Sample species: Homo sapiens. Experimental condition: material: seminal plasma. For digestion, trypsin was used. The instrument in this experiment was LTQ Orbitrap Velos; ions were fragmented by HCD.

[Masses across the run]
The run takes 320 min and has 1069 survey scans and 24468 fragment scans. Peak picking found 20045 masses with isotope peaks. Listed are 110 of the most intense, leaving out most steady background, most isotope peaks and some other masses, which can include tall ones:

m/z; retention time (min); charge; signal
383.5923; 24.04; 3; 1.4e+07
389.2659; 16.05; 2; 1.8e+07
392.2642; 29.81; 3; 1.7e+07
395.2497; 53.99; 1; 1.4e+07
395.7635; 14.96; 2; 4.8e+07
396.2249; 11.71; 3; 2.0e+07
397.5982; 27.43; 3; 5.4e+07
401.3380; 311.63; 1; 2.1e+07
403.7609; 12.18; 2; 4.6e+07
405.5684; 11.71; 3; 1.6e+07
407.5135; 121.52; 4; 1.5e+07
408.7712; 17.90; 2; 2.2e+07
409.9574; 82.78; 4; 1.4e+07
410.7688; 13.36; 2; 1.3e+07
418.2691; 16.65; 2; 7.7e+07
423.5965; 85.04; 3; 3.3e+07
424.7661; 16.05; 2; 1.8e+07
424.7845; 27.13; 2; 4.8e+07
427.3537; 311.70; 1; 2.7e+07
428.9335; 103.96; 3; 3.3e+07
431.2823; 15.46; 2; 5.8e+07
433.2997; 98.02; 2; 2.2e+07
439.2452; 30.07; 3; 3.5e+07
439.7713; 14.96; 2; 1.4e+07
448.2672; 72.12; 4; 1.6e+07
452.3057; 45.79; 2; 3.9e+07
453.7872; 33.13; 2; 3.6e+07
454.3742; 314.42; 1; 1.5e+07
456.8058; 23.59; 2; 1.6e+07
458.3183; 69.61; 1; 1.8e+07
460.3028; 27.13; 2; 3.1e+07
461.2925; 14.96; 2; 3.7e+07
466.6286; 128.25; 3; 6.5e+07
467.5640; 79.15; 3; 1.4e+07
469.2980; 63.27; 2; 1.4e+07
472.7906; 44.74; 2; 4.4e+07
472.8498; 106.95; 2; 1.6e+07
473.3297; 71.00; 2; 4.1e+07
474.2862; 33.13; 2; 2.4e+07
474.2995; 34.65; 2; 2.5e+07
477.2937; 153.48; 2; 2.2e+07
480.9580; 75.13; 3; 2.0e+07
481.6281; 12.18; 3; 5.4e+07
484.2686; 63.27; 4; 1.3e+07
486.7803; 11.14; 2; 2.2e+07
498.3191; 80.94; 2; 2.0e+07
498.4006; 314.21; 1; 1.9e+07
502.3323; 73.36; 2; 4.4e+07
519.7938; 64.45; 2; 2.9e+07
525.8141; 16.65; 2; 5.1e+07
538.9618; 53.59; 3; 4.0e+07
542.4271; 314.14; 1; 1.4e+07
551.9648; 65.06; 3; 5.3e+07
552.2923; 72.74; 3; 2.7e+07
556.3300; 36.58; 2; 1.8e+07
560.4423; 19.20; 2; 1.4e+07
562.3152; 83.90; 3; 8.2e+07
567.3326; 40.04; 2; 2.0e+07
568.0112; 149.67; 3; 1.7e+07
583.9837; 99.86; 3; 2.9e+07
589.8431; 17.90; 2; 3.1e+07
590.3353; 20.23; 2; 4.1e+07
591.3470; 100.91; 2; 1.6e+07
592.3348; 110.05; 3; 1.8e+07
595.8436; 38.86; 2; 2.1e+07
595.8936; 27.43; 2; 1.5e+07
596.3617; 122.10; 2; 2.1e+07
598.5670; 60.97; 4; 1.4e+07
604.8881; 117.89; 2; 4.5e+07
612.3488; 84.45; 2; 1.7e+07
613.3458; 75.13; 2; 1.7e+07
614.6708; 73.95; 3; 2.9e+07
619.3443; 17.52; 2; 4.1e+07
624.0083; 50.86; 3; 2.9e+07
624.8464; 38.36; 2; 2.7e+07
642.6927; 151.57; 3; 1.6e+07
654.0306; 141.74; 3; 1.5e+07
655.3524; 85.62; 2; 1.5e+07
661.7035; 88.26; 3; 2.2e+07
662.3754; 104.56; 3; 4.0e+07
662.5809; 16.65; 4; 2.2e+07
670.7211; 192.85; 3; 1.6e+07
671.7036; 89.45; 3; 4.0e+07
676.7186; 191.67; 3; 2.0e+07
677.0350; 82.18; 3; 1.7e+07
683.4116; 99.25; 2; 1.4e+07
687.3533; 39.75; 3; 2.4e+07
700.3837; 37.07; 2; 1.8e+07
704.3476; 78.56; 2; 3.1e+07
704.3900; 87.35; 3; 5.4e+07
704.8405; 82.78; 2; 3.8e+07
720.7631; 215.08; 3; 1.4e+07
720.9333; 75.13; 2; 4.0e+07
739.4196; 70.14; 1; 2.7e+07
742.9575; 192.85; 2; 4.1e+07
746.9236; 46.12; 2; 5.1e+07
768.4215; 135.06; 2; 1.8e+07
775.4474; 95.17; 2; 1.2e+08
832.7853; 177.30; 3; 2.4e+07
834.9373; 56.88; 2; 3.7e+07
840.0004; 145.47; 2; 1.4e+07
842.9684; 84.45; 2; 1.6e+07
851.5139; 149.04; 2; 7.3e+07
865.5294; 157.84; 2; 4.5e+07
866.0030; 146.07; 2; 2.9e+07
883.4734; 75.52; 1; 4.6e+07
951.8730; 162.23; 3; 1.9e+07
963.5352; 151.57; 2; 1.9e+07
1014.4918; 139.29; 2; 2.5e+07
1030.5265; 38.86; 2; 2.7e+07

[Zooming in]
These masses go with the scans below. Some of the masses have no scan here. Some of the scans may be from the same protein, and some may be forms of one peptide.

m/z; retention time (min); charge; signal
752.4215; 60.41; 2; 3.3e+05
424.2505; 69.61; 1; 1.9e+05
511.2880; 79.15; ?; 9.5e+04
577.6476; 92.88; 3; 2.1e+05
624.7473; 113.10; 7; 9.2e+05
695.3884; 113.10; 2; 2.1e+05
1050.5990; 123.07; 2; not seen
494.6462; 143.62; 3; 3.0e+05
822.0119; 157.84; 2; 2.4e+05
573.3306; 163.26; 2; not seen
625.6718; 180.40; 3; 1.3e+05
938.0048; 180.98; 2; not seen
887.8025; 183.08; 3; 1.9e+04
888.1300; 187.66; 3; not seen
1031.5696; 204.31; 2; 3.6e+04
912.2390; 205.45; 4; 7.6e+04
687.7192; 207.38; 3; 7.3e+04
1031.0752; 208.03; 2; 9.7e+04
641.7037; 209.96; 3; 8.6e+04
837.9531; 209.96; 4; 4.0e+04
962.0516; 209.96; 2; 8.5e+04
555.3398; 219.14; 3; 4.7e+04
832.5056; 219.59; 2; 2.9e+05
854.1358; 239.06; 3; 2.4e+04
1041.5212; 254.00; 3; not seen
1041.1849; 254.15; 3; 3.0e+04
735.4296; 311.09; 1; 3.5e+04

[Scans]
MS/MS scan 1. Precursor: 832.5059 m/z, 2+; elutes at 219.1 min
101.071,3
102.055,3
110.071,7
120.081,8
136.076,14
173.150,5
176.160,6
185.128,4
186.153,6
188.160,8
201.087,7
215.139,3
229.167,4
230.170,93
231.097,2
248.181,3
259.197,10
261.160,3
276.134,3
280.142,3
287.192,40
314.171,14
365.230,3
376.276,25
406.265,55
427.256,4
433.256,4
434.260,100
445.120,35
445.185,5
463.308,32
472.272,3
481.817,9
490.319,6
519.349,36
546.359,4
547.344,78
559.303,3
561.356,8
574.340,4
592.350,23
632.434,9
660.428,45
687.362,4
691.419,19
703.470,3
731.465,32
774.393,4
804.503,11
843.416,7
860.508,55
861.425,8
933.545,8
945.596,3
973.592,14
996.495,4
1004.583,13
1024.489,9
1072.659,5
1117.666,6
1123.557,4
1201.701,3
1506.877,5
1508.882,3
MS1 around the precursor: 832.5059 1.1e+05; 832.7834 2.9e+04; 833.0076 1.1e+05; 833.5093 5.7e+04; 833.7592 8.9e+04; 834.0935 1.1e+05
Ranked matches: {"(+229.16)-GFIIAEIVESK(+229.16)": "99%"}
From: Protein-glutamine gamma-glutamyltransferase 4 (TGM4, P49221)
Ions assigned:
102.055  immonium E
120.081  immonium F
185.128  IA internal
201.087  AE internal
230.170  tag ion
259.197  a1
261.160  FI internal
287.192  b1
314.171  IAE internal
376.276  y1
406.265  a2
427.256  IIAE internal
434.260  b2
463.308  y2
519.349  a3
547.344  b3
574.340  y3-H2O
592.350  y3
632.434  a4
660.428  b4
691.419  y4
703.470  a5
731.465  b5
804.503  y5
860.508  b6
933.545  y6
945.596  a7
973.592  b7
1004.583  y7
1072.659  b8
1117.666  y8
1201.701  b9

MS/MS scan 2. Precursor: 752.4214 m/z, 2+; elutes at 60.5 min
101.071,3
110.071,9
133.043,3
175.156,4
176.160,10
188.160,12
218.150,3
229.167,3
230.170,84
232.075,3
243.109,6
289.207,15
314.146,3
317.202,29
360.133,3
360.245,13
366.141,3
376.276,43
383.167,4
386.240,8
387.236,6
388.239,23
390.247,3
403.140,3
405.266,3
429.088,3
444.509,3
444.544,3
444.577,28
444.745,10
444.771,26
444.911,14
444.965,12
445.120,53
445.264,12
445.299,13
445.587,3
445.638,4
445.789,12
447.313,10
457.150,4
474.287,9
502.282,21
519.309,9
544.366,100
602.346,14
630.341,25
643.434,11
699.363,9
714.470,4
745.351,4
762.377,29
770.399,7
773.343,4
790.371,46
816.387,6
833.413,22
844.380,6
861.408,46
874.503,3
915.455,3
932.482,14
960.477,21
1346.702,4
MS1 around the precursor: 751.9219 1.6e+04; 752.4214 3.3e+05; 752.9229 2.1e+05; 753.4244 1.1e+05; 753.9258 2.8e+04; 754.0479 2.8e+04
Ranked matches: {"(+229.16)-SANQC(+57.02)AVPAK(+229.16)": "99%"}
From: Trefoil factor 3 (TFF3, Q07654)
Ions assigned:
101.071  immonium Q
133.043  immonium C(cam)
230.170  tag ion
232.075  C(+57.02)A internal
243.109  NQ internal
289.207  a1
314.146  ANQ internal
317.202  b1
360.133  QC(+57.02)A internal
360.245  a2
376.276  y1
388.239  b2
403.140  NQC(+57.02) internal
447.313  y2
474.287  a3
502.282  b3
544.366  y3
602.346  a4
630.341  b4
643.434  y4
714.470  y5
762.377  a5
773.343  b5-NH3
790.371  b5
833.413  a6
844.380  b6-NH3
861.408  b6
874.503  y6
932.482  a7
960.477  b7

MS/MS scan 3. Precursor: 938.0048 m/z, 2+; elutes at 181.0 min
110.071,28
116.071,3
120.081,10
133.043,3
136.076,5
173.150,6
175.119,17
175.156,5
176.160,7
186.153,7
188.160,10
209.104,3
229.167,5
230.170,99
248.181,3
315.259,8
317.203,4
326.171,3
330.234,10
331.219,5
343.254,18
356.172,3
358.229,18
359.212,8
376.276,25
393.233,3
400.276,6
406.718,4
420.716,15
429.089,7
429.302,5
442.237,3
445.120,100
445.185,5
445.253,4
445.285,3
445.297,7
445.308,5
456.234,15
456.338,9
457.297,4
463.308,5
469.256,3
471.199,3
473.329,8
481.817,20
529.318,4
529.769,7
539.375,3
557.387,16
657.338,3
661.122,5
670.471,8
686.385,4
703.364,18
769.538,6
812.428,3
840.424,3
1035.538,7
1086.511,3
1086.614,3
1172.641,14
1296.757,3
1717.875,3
Ranked matches: {"(+229.16)-QVMDHAFLLLSSER": "80%"}
From: Protein-glutamine gamma-glutamyltransferase 4 (TGM4, P49221), if the peptide is right
Ions assigned:
110.071  immonium H
120.081  immonium F
175.119  y1
230.170  tag ion
330.234  a1
356.172  HAF internal
358.229  b1
429.302  a2
457.297  b2
469.256  HAFL internal
471.199  DHAF internal
529.769  b7^2
686.385  y6-H2O
703.364  b4
812.428  a5
840.424  b5
1172.641  y10

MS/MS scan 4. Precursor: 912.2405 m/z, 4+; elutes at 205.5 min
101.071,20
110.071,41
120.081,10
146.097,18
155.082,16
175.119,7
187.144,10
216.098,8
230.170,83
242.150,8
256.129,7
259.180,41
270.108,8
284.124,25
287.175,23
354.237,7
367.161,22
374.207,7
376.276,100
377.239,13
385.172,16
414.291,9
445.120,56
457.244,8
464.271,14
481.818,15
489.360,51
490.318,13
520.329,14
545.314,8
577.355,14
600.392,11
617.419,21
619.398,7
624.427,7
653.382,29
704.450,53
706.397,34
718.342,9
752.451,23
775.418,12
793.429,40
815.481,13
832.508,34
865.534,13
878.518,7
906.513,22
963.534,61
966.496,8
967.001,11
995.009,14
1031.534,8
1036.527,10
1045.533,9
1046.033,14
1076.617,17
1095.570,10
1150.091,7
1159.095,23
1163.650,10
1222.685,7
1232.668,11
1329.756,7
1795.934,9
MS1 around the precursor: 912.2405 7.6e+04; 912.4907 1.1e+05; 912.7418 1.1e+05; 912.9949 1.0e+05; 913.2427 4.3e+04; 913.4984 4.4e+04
Ranked matches: {"(+229.16)-FSLESLGISSLQTSDHGTVQPGETIQSQIK(+229.16)": "99%"}
From: Protein-glutamine gamma-glutamyltransferase 4 (TGM4, P49221)
Ions assigned:
101.071  immonium Q
110.071  immonium H
120.081  immonium F
155.082  PG internal
216.098  QS internal
230.170  tag ion
242.150  LQ internal
284.124  PGE internal
376.276  y1
377.239  b1
385.172  PGET internal
464.271  b2
489.360  y2
577.355  b3
600.392  y3-NH3
617.419  y3
704.450  y4
706.397  b4
775.418  b5-H2O
793.429  b5
815.481  y5-NH3
832.508  y5
878.518  a6
906.513  b6
963.534  b7
966.496  b16^2
967.001  b16^2+i
995.009  b17^2
1036.527  b18-H2O^2
1045.533  b18^2
1046.033  b18^2+i
1076.617  b8
1150.091  b20-H2O^2
1159.095  b20^2
1163.650  b9
1232.668  b10-H2O
1329.756  y10

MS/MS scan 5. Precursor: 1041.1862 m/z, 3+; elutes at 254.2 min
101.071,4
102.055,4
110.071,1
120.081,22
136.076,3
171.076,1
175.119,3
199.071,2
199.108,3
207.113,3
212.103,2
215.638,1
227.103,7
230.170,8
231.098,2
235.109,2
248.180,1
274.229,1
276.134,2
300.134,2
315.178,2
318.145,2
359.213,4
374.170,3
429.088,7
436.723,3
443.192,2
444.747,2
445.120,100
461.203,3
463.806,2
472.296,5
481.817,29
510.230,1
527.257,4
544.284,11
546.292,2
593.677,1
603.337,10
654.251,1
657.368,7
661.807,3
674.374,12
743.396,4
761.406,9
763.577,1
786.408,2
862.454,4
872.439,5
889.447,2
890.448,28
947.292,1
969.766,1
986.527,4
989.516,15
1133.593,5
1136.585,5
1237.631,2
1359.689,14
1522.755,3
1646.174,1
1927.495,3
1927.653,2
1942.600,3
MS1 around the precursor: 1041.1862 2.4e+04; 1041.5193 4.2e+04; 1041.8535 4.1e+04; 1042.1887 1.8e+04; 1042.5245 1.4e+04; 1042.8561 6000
Ranked matches: {"(+229.16)-EIMASEVFTSFQYPEFSIELPNTGR": "99%"}
From: Protein-glutamine gamma-glutamyltransferase 4 (TGM4, P49221)
Ions assigned:
101.071  immonium Q
102.055  immonium E
120.081  immonium F
136.076  immonium Y
175.119  y1
199.108  PE-CO internal
207.113  SF-CO internal
212.103  PN internal
227.103  PE internal
230.170  tag ion
235.109  SF internal
276.134  FQ internal
315.178  y3-H2O
359.213  b1
374.170  PEF internal
461.203  PEFS internal
472.296  b2
527.257  y5-NH3
544.284  y5
603.337  b3
657.368  y6
674.374  b4
743.396  b5-H2O
761.406  b5
786.408  y7
862.454  a6
872.439  b6-H2O
890.448  b6
986.527  y9
989.516  b7
1133.593  y10
1136.585  b8
1237.631  b9
1359.689  y12
1522.755  y13

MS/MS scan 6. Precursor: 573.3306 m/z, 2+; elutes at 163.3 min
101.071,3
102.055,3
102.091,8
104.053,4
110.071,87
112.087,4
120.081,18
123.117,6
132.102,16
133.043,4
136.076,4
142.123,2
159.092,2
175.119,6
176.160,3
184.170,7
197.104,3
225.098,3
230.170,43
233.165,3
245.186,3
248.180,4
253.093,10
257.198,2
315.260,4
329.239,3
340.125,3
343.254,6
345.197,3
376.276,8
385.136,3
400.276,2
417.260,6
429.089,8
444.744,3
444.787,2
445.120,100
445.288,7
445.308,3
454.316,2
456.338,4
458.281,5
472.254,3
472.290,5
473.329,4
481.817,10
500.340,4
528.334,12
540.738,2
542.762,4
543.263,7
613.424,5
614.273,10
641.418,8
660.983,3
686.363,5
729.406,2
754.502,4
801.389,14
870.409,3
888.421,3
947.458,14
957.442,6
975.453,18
Ranked matches: {"(+229.16)-IGQLLVC(+57.02)N": "40%"}
From: Protein-glutamine gamma-glutamyltransferase 4 (TGM4, P49221), if the peptide is right
Ions assigned:
101.071  immonium Q
133.043  immonium C(cam)
230.170  tag ion
315.260  a1
343.254  b1
400.276  b2
500.340  a3
528.334  b3
613.424  a4
641.418  b4
754.502  b5

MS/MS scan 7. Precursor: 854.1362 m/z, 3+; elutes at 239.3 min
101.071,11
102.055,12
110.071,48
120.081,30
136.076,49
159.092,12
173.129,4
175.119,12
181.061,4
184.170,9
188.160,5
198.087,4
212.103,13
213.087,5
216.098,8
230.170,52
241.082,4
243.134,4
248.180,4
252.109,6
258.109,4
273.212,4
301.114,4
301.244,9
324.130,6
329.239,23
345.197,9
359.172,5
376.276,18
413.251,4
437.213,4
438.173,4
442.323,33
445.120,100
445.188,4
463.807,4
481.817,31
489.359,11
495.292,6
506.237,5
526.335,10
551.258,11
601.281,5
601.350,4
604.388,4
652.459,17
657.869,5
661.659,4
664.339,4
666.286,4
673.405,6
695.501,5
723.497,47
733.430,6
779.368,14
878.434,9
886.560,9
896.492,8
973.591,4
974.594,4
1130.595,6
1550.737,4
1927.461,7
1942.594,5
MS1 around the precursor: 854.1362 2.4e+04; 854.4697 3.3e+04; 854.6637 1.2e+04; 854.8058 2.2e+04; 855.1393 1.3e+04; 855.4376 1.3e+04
Ranked matches: {"(+229.16)-VLPLAYSQETVSFYEDLK(+229.16)": "99%"}
From: Multiple inositol polyphosphate phosphatase 1 (MINPP1, Q9UNW1)
Ions assigned:
101.071  immonium Q
102.055  immonium E
120.081  immonium F
136.076  immonium Y
230.170  tag ion
301.244  a1
329.239  b1
376.276  y1
442.323  b2
489.359  y2
604.388  y3
652.459  b4
695.501  a5
723.497  b5
733.430  y4
886.560  b6
896.492  y5
973.591  b7
974.594  b7+i
1130.595  y7

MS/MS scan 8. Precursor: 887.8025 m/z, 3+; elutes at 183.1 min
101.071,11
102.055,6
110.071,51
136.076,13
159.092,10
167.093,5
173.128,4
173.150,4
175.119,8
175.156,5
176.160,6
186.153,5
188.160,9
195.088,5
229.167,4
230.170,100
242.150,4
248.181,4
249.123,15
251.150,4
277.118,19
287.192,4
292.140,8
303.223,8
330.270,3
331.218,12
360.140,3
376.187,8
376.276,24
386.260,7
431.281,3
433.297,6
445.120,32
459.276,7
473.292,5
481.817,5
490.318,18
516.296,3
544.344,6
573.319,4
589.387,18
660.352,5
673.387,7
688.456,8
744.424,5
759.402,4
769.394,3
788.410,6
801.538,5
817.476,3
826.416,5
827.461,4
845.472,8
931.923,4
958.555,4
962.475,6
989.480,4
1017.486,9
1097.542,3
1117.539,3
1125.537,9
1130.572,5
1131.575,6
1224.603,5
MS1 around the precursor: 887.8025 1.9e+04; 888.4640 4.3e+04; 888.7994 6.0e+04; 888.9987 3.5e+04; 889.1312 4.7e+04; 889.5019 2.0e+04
Ranked matches: {"(+229.16)-MVNGQEELHVISMETTSIGK(+229.16)": "90%"}
From: Protein-glutamine gamma-glutamyltransferase 4 (TGM4, P49221)
Ions assigned:
101.071  immonium Q
102.055  immonium E
110.071  immonium H
230.170  tag ion
376.276  y1
433.297  y2
759.402  b5
1017.486  b7
1130.572  b8
1131.575  b8+i

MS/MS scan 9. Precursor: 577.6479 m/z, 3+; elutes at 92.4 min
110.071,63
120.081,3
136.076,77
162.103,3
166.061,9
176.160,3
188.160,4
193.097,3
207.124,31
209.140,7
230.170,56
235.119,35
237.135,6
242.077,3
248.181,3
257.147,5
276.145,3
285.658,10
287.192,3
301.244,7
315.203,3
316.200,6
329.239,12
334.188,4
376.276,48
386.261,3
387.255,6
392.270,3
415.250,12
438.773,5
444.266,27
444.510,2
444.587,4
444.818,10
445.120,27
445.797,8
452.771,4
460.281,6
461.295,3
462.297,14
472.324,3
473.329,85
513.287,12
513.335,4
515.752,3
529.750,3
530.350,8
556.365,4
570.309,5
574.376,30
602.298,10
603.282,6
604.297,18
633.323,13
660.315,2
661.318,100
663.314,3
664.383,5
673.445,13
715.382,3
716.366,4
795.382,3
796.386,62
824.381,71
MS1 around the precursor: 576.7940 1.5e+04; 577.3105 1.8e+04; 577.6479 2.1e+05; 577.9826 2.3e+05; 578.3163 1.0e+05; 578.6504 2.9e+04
Ranked matches: {"(+229.16)-VDC(+57.02)GYPHVTPK(+229.16)": "99%"}
From: Trefoil factor 3 (TFF3, Q07654)
Ions assigned:
110.071  immonium H
136.076  immonium Y
207.124  PH-CO internal
209.140  HV-CO internal
230.170  tag ion
235.119  PH internal
237.135  HV internal
301.244  a1
329.239  b1
334.188  PHV internal
376.276  y1
444.266  b2
473.329  y2
529.750  b7^2
556.365  y3-H2O
574.376  y3
604.297  b3
633.323  a4
661.318  b4
673.445  y4
796.386  a5
824.381  b5

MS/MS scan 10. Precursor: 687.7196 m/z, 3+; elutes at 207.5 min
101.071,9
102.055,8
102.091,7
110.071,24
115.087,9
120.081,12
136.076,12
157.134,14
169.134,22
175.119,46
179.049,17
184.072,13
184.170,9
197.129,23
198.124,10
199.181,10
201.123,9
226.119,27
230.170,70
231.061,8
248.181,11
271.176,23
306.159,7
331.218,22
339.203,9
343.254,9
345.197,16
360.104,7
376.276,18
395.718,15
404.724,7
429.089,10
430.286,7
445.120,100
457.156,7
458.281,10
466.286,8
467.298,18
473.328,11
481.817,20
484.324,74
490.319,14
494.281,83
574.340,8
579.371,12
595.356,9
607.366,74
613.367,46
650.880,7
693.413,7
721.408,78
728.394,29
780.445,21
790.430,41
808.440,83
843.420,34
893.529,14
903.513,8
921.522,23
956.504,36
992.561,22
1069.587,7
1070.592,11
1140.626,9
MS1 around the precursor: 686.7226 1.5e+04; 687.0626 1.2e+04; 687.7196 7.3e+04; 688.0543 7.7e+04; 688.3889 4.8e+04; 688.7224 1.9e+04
Ranked matches: {"(+229.16)-TYINSLAILDDEPVIR": "99%"}
From: Protein-glutamine gamma-glutamyltransferase 4 (TGM4, P49221)
Ions assigned:
102.055  immonium E
136.076  immonium Y
169.134  PV-CO internal
175.119  y1
197.129  PV internal
201.123  SL internal
230.170  tag ion
231.061  DD internal
271.176  y2-NH3
331.218  b1
360.104  DDE internal
457.156  DDEP internal
466.286  a2
467.298  y4-NH3
484.324  y4
494.281  b2
579.371  a3
595.356  y5-H2O
607.366  b3
613.367  y5
693.413  a4
721.408  b4
728.394  y6
780.445  a5
790.430  b5-H2O
808.440  b5
843.420  y7
893.529  a6
903.513  b6-H2O
921.522  b6
956.504  y8
992.561  b7
1069.587  y9
1140.626  y10

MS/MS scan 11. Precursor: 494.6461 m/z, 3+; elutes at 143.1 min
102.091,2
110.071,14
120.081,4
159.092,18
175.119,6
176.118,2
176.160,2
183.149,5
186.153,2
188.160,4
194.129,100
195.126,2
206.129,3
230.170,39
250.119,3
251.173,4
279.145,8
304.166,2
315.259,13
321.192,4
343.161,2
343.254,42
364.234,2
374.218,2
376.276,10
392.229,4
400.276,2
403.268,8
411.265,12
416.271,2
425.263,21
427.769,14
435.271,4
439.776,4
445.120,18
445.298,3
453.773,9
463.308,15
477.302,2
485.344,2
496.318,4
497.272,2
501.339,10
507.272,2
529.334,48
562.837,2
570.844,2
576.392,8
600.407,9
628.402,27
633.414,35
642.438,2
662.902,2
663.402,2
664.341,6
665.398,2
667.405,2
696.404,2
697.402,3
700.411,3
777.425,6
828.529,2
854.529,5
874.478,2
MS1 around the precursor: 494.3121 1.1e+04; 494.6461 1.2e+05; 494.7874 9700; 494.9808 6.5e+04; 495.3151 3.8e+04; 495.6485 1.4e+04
Ranked matches: no peptide assigned

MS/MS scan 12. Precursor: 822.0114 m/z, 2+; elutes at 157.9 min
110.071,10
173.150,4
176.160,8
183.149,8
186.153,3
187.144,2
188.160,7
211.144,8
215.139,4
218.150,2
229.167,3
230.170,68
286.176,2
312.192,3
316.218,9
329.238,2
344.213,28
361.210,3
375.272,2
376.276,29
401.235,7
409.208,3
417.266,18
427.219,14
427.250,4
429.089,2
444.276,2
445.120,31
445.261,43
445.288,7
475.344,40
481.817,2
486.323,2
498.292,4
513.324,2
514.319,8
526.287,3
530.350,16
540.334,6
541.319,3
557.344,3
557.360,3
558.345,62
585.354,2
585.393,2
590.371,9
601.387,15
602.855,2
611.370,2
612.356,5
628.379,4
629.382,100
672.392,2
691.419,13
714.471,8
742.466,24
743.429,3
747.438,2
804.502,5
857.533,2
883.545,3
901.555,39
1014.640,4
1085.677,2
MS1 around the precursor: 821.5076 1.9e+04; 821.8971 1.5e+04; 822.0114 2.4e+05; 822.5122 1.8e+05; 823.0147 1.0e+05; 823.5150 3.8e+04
Ranked matches: {"(+229.16)-NTLAIPLTDVK(+229.16)": "99%"}
From: Protein-glutamine gamma-glutamyltransferase 4 (TGM4, P49221)
Ions assigned:
183.149  IP-CO internal
187.144  TL-CO internal
211.144  IP internal
215.139  TL internal
230.170  tag ion
286.176  TLA internal
312.192  PLT internal
316.218  a1
344.213  b1
376.276  y1
417.266  a2
427.219  PLTD internal
427.250  b2-H2O
445.261  b2
475.344  y2
526.287  PLTDV internal
530.350  a3
540.334  b3-H2O
541.319  b3-NH3
558.345  b3
590.371  y3
601.387  a4
611.370  b4-H2O
612.356  b4-NH3
629.382  b4
691.419  y4
714.471  a5
742.466  b5
804.502  y5
883.545  y6-H2O
901.555  y6
1014.640  y7
1085.677  y8

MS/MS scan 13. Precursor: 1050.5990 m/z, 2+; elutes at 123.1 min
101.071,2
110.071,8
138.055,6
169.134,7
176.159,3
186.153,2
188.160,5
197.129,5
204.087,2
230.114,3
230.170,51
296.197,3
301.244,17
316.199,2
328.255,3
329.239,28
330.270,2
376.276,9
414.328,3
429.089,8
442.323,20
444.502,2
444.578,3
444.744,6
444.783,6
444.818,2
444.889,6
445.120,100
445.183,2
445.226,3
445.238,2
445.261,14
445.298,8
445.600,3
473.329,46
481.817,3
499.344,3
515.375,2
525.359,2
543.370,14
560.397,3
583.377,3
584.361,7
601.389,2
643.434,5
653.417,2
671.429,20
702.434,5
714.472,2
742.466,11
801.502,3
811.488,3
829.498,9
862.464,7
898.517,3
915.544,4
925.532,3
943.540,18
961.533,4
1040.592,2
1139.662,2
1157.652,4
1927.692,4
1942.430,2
Ranked matches: {"(+229.16)-VLTQASNPVVC(+57.02)TQPK(+229.16)": "99%"}
From: Transmembrane protease serine 2 (TMPRSS2, O15393)
Ions assigned:
101.071  immonium Q
169.134  PV-CO internal
197.129  PV internal
230.114  TQ internal
230.170  tag ion
296.197  PVV internal
301.244  a1
329.239  b1
376.276  y1
414.328  a2
442.323  b2
473.329  y2
515.375  a3
525.359  b3-H2O
543.370  b3
583.377  y3-H2O
584.361  y3-NH3
601.389  y3
643.434  a4
653.417  b4-H2O
671.429  b4
702.434  y4
714.472  a5
742.466  b5
801.502  a6
811.488  b6-H2O
829.498  b6
862.464  y5
915.544  a7
925.532  b7-H2O
943.540  b7
961.533  y6
1040.592  b8
1139.662  b9
1157.652  y8

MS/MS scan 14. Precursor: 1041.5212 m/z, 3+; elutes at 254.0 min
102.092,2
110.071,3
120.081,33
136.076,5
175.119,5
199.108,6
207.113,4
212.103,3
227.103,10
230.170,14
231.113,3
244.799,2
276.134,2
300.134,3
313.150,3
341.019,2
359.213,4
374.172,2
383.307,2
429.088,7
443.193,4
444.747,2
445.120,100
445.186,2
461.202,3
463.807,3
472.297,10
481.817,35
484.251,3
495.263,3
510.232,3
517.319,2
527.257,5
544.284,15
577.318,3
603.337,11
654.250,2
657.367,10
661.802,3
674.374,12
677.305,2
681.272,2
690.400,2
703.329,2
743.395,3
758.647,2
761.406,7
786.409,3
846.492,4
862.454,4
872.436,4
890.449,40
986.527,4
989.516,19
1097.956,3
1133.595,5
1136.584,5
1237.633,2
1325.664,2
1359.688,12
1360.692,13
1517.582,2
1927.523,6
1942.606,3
Ranked matches: {"(+229.16)-EIMASEVFTSFQYPEFSIELPNTGR with an M+1 precursor": "99%"}
From: Protein-glutamine gamma-glutamyltransferase 4 (TGM4, P49221)
Ions assigned:
120.081  immonium F
136.076  immonium Y
175.119  y1
199.108  PE-CO internal
212.103  PN internal
227.103  PE internal
230.170  tag ion
276.134  FQ internal
313.150  PNT internal
359.213  b1
374.172  PEF internal
461.202  PEFS internal
472.297  b2
527.257  y5-NH3
544.284  y5
603.337  b3
657.367  y6
674.374  b4
703.329  PEFSIE internal
743.395  b5-H2O
761.406  b5
786.409  y7
862.454  a6
872.436  b6-H2O
890.449  b6
986.527  y9
989.516  b7
1133.595  y10
1136.584  b8
1237.633  b9
1359.688  y12
1360.692  y12+i

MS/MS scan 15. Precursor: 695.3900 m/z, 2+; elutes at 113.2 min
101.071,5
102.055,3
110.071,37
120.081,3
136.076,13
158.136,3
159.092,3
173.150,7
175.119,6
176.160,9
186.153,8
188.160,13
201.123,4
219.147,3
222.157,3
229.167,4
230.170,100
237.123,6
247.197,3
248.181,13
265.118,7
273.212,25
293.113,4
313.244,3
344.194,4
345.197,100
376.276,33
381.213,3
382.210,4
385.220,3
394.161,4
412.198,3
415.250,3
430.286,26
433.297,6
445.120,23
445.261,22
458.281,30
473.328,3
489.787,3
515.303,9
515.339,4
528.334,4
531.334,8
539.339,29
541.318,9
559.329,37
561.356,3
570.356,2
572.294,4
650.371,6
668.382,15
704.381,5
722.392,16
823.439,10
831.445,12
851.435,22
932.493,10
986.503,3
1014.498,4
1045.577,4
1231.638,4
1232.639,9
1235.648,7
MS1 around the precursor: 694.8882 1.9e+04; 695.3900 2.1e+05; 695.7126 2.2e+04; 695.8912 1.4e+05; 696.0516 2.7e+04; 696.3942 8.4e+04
Ranked matches: {"(+229.16)-DITYEYK(+229.16)": "99%"}
From: Protein-glutamine gamma-glutamyltransferase 4 (TGM4, P49221)
Ions assigned:
102.055  immonium E
136.076  immonium Y
230.170  tag ion
237.123  TY-CO internal
265.118  TY internal
293.113  YE internal
345.197  b1
376.276  y1
394.161  TYE internal
430.286  a2
458.281  b2
531.334  a3
539.339  y2
541.318  b3-H2O
559.329  b3
650.371  y3-H2O
668.382  y3
704.381  b4-H2O
722.392  b4
823.439  a5
831.445  y4
851.435  b5
932.493  y5
986.503  a6
1014.498  b6
1045.577  y6

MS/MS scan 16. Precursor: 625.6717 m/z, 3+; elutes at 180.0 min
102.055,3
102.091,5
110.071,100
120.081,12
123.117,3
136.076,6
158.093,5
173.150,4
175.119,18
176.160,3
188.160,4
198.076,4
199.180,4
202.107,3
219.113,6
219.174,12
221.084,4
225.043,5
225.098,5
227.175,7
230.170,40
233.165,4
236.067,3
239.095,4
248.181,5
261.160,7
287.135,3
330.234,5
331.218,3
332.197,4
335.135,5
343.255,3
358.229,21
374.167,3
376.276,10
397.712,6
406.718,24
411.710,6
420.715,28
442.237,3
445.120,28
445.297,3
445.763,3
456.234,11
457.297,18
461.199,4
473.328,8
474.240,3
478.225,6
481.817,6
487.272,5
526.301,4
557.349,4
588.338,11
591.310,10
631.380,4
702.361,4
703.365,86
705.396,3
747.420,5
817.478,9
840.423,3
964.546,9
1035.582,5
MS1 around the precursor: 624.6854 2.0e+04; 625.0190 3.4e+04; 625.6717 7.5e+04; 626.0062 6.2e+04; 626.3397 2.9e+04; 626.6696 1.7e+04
Ranked matches: {"(+229.16)-QVMDHAFLLLSSER": "99%"}
From: Protein-glutamine gamma-glutamyltransferase 4 (TGM4, P49221)
Ions assigned:
102.055  immonium E
110.071  immonium H
120.081  immonium F
158.093  y1-NH3
175.119  y1
199.180  LL-CO internal
219.113  AF internal
227.175  LL internal
230.170  tag ion
233.165  FL-CO internal
261.160  FL internal
287.135  y2-NH3
330.234  a1
332.197  AFL internal
358.229  b1
374.167  y3-NH3
411.710  b5-H2O^2
420.715  b5^2
456.234  b6^2
457.297  b2
461.199  y4-NH3
478.225  y4
588.338  b3
591.310  y5
703.365  b4
817.478  y7
840.423  b5
964.546  y8
1035.582  y9

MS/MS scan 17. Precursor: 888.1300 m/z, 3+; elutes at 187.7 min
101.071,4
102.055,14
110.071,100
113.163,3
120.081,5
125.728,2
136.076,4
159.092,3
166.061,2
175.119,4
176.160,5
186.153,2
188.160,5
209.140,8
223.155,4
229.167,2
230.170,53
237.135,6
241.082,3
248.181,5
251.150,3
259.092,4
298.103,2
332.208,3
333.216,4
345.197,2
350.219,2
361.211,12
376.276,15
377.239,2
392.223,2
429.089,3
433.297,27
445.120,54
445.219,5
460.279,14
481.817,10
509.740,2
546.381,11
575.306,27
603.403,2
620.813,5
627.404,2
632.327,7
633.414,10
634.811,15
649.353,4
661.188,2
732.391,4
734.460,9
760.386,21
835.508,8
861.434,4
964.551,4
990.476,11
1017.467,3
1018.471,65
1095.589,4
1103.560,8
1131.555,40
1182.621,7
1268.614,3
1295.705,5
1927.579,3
Against scan 8, this peptide measures about 0.98 Da heavier. Recurring here: scan 8's y1 and y2. Shifted by that mass: that scan's b5 to 760.386, b7 to 1018.471, b8 to 1131.555.
Ranked matches: {"(+229.16)-MVN(+0.98)GQEELHVISMETTSIGK(+229.16)": "99%"}
From: Protein-glutamine gamma-glutamyltransferase 4 (TGM4, P49221)
Ions assigned:
101.071  immonium Q
102.055  immonium E
110.071  immonium H
209.140  HV-CO internal
223.155  LH-CO internal
230.170  tag ion
237.135  HV internal
241.082  EE-H2O internal
251.150  LH internal
259.092  EE internal
333.216  a1
350.219  LHV internal
361.211  b1
376.276  y1
433.297  y2
460.279  b2
546.381  y3
575.306  b3
632.327  b4
633.414  y4
634.811  b9^2
732.391  a5
734.460  y5
760.386  b5
835.508  y6
964.551  y7
990.476  a7
1018.471  b7
1095.589  y8
1103.560  a8
1131.555  b8
1182.621  y9
1268.614  b9
1295.705  y10

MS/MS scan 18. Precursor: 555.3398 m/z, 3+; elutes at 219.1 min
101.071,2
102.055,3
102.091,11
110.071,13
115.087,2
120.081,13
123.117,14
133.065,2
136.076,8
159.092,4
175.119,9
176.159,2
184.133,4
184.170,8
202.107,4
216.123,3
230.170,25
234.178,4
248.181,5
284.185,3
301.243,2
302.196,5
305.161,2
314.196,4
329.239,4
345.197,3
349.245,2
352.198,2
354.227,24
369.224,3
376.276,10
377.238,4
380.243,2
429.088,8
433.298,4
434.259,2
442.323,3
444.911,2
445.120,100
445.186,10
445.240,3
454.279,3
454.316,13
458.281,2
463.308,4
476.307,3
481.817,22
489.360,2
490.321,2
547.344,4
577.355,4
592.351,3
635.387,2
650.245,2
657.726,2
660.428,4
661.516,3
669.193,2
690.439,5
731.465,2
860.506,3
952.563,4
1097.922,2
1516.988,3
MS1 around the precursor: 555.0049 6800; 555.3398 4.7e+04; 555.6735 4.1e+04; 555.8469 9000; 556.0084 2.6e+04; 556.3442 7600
The same neutral mass as scan 1, in a different charge state and at about the same time. The peaks in common include scan 1's b2, b3, b4, b5, b6, y1, y2 and y3.
Ranked matches: {"(+229.16)-GFIIAEIVESK(+229.16)": "90%"}
From: Protein-glutamine gamma-glutamyltransferase 4 (TGM4, P49221)
Ions assigned:
102.055  immonium E
120.081  immonium F
230.170  tag ion
376.276  y1
434.259  b2
463.308  y2
547.344  b3
592.351  y3
660.428  b4
731.465  b5
860.506  b6

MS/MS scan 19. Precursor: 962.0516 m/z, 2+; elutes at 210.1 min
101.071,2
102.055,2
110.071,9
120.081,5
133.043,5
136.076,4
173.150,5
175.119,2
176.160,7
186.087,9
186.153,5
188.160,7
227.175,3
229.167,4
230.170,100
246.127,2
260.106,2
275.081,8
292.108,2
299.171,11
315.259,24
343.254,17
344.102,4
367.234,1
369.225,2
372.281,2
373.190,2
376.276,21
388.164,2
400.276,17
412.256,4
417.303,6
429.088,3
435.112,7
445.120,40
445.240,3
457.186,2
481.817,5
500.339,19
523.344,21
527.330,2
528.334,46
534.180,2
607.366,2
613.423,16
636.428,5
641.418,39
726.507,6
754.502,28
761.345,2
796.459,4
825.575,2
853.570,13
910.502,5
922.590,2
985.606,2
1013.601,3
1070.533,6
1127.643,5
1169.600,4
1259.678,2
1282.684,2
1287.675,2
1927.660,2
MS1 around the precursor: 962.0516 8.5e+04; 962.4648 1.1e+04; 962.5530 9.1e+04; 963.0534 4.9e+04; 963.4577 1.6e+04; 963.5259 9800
Ranked matches: {"(+229.16)-IGQLLVC(+57.02)NC(+57.02)IFK(+229.16)": "99%"}
From: Protein-glutamine gamma-glutamyltransferase 4 (TGM4, P49221)
Ions assigned:
101.071  immonium Q
120.081  immonium F
133.043  immonium C(cam)
186.087  GQ internal
227.175  LL internal
230.170  tag ion
260.106  VC(+57.02) internal
275.081  C(+57.02)N internal
299.171  GQL internal
315.259  a1
343.254  b1
372.281  a2
373.190  LVC(+57.02) internal
376.276  y1
388.164  NC(+57.02)I internal
400.276  b2
412.256  GQLL internal
435.112  C(+57.02)NC(+57.02) internal
500.339  a3
523.344  y2
528.334  b3
534.180  VC(+57.02)NC(+57.02) internal
613.423  a4
636.428  y3
641.418  b4
726.507  a5
754.502  b5
796.459  y4
825.575  a6
853.570  b6
910.502  y5
985.606  a7
1013.601  b7
1070.533  y6
1127.643  b8
1169.600  y7
1259.678  a9
1282.684  y8
1287.675  b9

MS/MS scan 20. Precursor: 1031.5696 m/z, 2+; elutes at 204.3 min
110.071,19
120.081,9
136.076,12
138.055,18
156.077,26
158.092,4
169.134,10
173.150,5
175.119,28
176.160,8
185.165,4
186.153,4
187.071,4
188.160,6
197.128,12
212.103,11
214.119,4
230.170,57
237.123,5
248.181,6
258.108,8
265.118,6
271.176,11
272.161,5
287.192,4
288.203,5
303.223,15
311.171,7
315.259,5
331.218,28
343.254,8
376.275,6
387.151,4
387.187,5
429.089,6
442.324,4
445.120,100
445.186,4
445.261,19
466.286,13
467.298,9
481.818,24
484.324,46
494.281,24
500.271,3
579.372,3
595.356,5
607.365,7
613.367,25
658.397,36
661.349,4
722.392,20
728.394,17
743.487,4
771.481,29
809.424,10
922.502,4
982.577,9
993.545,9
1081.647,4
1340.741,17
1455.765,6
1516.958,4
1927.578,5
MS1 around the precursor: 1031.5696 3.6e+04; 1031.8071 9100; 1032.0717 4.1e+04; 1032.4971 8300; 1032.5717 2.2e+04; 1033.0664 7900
Against scan 10, the neutral mass is about 0.99 Da heavier. Recurring here: that scan's b1, b2, b3, y1, y4, y5 and y6. Shifted by that mass: scan 10's b4 to 722.392, b5 to 809.424, b6 to 922.502, b7 to 993.545.
Ranked matches: {"(+229.16)-TYIN(+0.98)SLAILDDEPVIR": "99%"}
From: Protein-glutamine gamma-glutamyltransferase 4 (TGM4, P49221)
Ions assigned:
136.076  immonium Y
158.092  y1-NH3
175.119  y1
230.170  tag ion
271.176  y2-NH3
272.161  SLA internal
288.203  y2
303.223  a1
331.218  b1
387.187  N(+0.98)SLA internal
466.286  a2
467.298  y4-NH3
484.324  y4
494.281  b2
579.372  a3
595.356  y5-H2O
607.365  b3
613.367  y5
722.392  b4
728.394  y6
809.424  b5
922.502  b6
993.545  b7
1340.741  y12
1455.765  y13

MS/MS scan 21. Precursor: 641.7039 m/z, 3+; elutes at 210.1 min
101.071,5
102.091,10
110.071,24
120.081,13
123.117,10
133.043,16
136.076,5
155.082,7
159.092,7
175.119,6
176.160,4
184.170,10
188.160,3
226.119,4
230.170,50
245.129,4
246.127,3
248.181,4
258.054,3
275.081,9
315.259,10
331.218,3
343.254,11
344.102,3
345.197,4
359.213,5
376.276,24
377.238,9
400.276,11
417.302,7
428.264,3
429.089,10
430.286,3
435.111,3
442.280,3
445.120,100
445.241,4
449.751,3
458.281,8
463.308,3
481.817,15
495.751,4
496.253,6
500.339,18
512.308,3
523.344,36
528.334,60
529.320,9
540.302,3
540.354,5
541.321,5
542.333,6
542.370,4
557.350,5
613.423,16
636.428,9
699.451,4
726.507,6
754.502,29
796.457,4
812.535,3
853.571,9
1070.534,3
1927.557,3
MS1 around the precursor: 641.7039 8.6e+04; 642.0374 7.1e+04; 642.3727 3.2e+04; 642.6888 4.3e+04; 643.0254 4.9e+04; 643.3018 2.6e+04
Same neutral mass as scan 19, in a different charge state and at about the same time. Shared peaks include scan 19's b3, b5, b6, y1, y2, y3, y4 and y6.
Ranked matches: {"(+229.16)-IGQLLVC(+57.02)NC(+57.02)IFK(+229.16)": "99%"}
From: Protein-glutamine gamma-glutamyltransferase 4 (TGM4, P49221)
Ions assigned:
101.071  immonium Q
120.081  immonium F
133.043  immonium C(cam)
230.170  tag ion
315.259  a1
343.254  b1
376.276  y1
400.276  b2
435.111  C(+57.02)NC(+57.02) internal
500.339  a3
523.344  y2
528.334  b3
636.428  y3
726.507  a5
754.502  b5
796.457  y4
853.571  b6
1070.534  y6

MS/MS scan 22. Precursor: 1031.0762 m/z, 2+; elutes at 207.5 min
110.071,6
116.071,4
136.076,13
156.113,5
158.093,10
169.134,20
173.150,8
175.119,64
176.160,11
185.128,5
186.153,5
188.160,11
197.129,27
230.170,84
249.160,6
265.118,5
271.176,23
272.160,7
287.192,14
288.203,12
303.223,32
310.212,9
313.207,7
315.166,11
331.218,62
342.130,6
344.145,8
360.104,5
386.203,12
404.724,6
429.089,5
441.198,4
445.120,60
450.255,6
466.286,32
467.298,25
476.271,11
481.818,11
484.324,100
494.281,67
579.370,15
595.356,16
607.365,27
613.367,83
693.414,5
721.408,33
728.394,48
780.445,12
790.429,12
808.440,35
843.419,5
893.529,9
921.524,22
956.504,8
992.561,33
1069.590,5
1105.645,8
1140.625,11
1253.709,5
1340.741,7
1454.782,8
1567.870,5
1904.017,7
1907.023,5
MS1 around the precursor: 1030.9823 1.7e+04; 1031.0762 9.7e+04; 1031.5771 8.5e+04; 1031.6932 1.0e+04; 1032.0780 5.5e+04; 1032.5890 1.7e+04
Same neutral mass as scan 10, at another charge and at about the same time. Recurring here: that scan's y1, y4, y5, y6, y7, y8, y9 and y10.
Ranked matches: {"(+229.16)-TYINSLAILDDEPVIR": "99%"}
From: Protein-glutamine gamma-glutamyltransferase 4 (TGM4, P49221)
Ions assigned:
136.076  immonium Y
158.093  y1-NH3
169.134  PV-CO internal
175.119  y1
185.128  LA internal
197.129  PV internal
230.170  tag ion
271.176  y2-NH3
272.160  SLA internal
288.203  y2
303.223  a1
310.212  PVI internal
315.166  INS internal
331.218  b1
342.130  DEP internal
344.145  LDD internal
360.104  DDE internal
386.203  NSLA internal
441.198  DEPV internal
466.286  a2
467.298  y4-NH3
476.271  b2-H2O
484.324  y4
494.281  b2
579.370  a3
595.356  y5-H2O
607.365  b3
613.367  y5
693.414  a4
721.408  b4
728.394  y6
780.445  a5
790.429  b5-H2O
808.440  b5
843.419  y7
893.529  a6
921.524  b6
956.504  y8
992.561  b7
1069.590  y9
1105.645  b8
1140.625  y10
1253.709  y11
1340.741  y12
1454.782  y13
1567.870  y14

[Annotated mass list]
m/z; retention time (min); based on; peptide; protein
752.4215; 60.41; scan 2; (+229.16)-SANQC(+57.02)AVPAK(+229.16); TFF3
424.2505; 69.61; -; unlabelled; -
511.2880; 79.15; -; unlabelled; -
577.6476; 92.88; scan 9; (+229.16)-VDC(+57.02)GYPHVTPK(+229.16); TFF3
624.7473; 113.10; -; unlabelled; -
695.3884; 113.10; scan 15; (+229.16)-DITYEYK(+229.16); TGM4
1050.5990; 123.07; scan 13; (+229.16)-VLTQASNPVVC(+57.02)TQPK(+229.16); TMPRSS2
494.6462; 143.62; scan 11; unlabelled; -
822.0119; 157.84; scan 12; (+229.16)-NTLAIPLTDVK(+229.16); TGM4
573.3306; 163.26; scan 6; (+229.16)-IGQLLVC(+57.02)N (only a guess); TGM4, if the peptide is right
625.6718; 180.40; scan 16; (+229.16)-QVMDHAFLLLSSER; TGM4
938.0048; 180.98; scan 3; (+229.16)-QVMDHAFLLLSSER (uncertain); TGM4, if the peptide is right
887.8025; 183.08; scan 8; (+229.16)-MVNGQEELHVISMETTSIGK(+229.16); TGM4
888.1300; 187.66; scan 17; (+229.16)-MVN(+0.98)GQEELHVISMETTSIGK(+229.16); TGM4
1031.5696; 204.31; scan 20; (+229.16)-TYIN(+0.98)SLAILDDEPVIR; TGM4
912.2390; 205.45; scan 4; (+229.16)-FSLESLGISSLQTSDHGTVQPGETIQSQIK(+229.16); TGM4
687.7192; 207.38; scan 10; (+229.16)-TYINSLAILDDEPVIR; TGM4
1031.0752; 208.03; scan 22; (+229.16)-TYINSLAILDDEPVIR; TGM4
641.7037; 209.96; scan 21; (+229.16)-IGQLLVC(+57.02)NC(+57.02)IFK(+229.16); TGM4
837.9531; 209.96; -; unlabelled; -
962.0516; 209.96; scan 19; (+229.16)-IGQLLVC(+57.02)NC(+57.02)IFK(+229.16); TGM4
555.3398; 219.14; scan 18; (+229.16)-GFIIAEIVESK(+229.16); TGM4
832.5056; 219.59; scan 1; (+229.16)-GFIIAEIVESK(+229.16); TGM4
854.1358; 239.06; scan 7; (+229.16)-VLPLAYSQETVSFYEDLK(+229.16); MINPP1
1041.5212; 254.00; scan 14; (+229.16)-EIMASEVFTSFQYPEFSIELPNTGR with an M+1 precursor; TGM4
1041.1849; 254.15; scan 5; (+229.16)-EIMASEVFTSFQYPEFSIELPNTGR; TGM4
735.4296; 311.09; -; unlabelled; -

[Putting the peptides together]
- Scans 1, 4, 5, 8, 10, 12, 14, 15, 16, 17, 18, 19, 20, 21 and 22: 9 peptides of Protein-glutamine gamma-glutamyltransferase 4 (TGM4, P49221). These scans cover residues 400-419, 433-439, 449-462 and 547-651 of its 684 residues. Scans 3 and 6 may belong here too.
- Scans 2 and 9: 2 peptides of Trefoil factor 3 (TFF3, Q07654). These scans cover residues 28-37 and 40-50 of its 80 residues.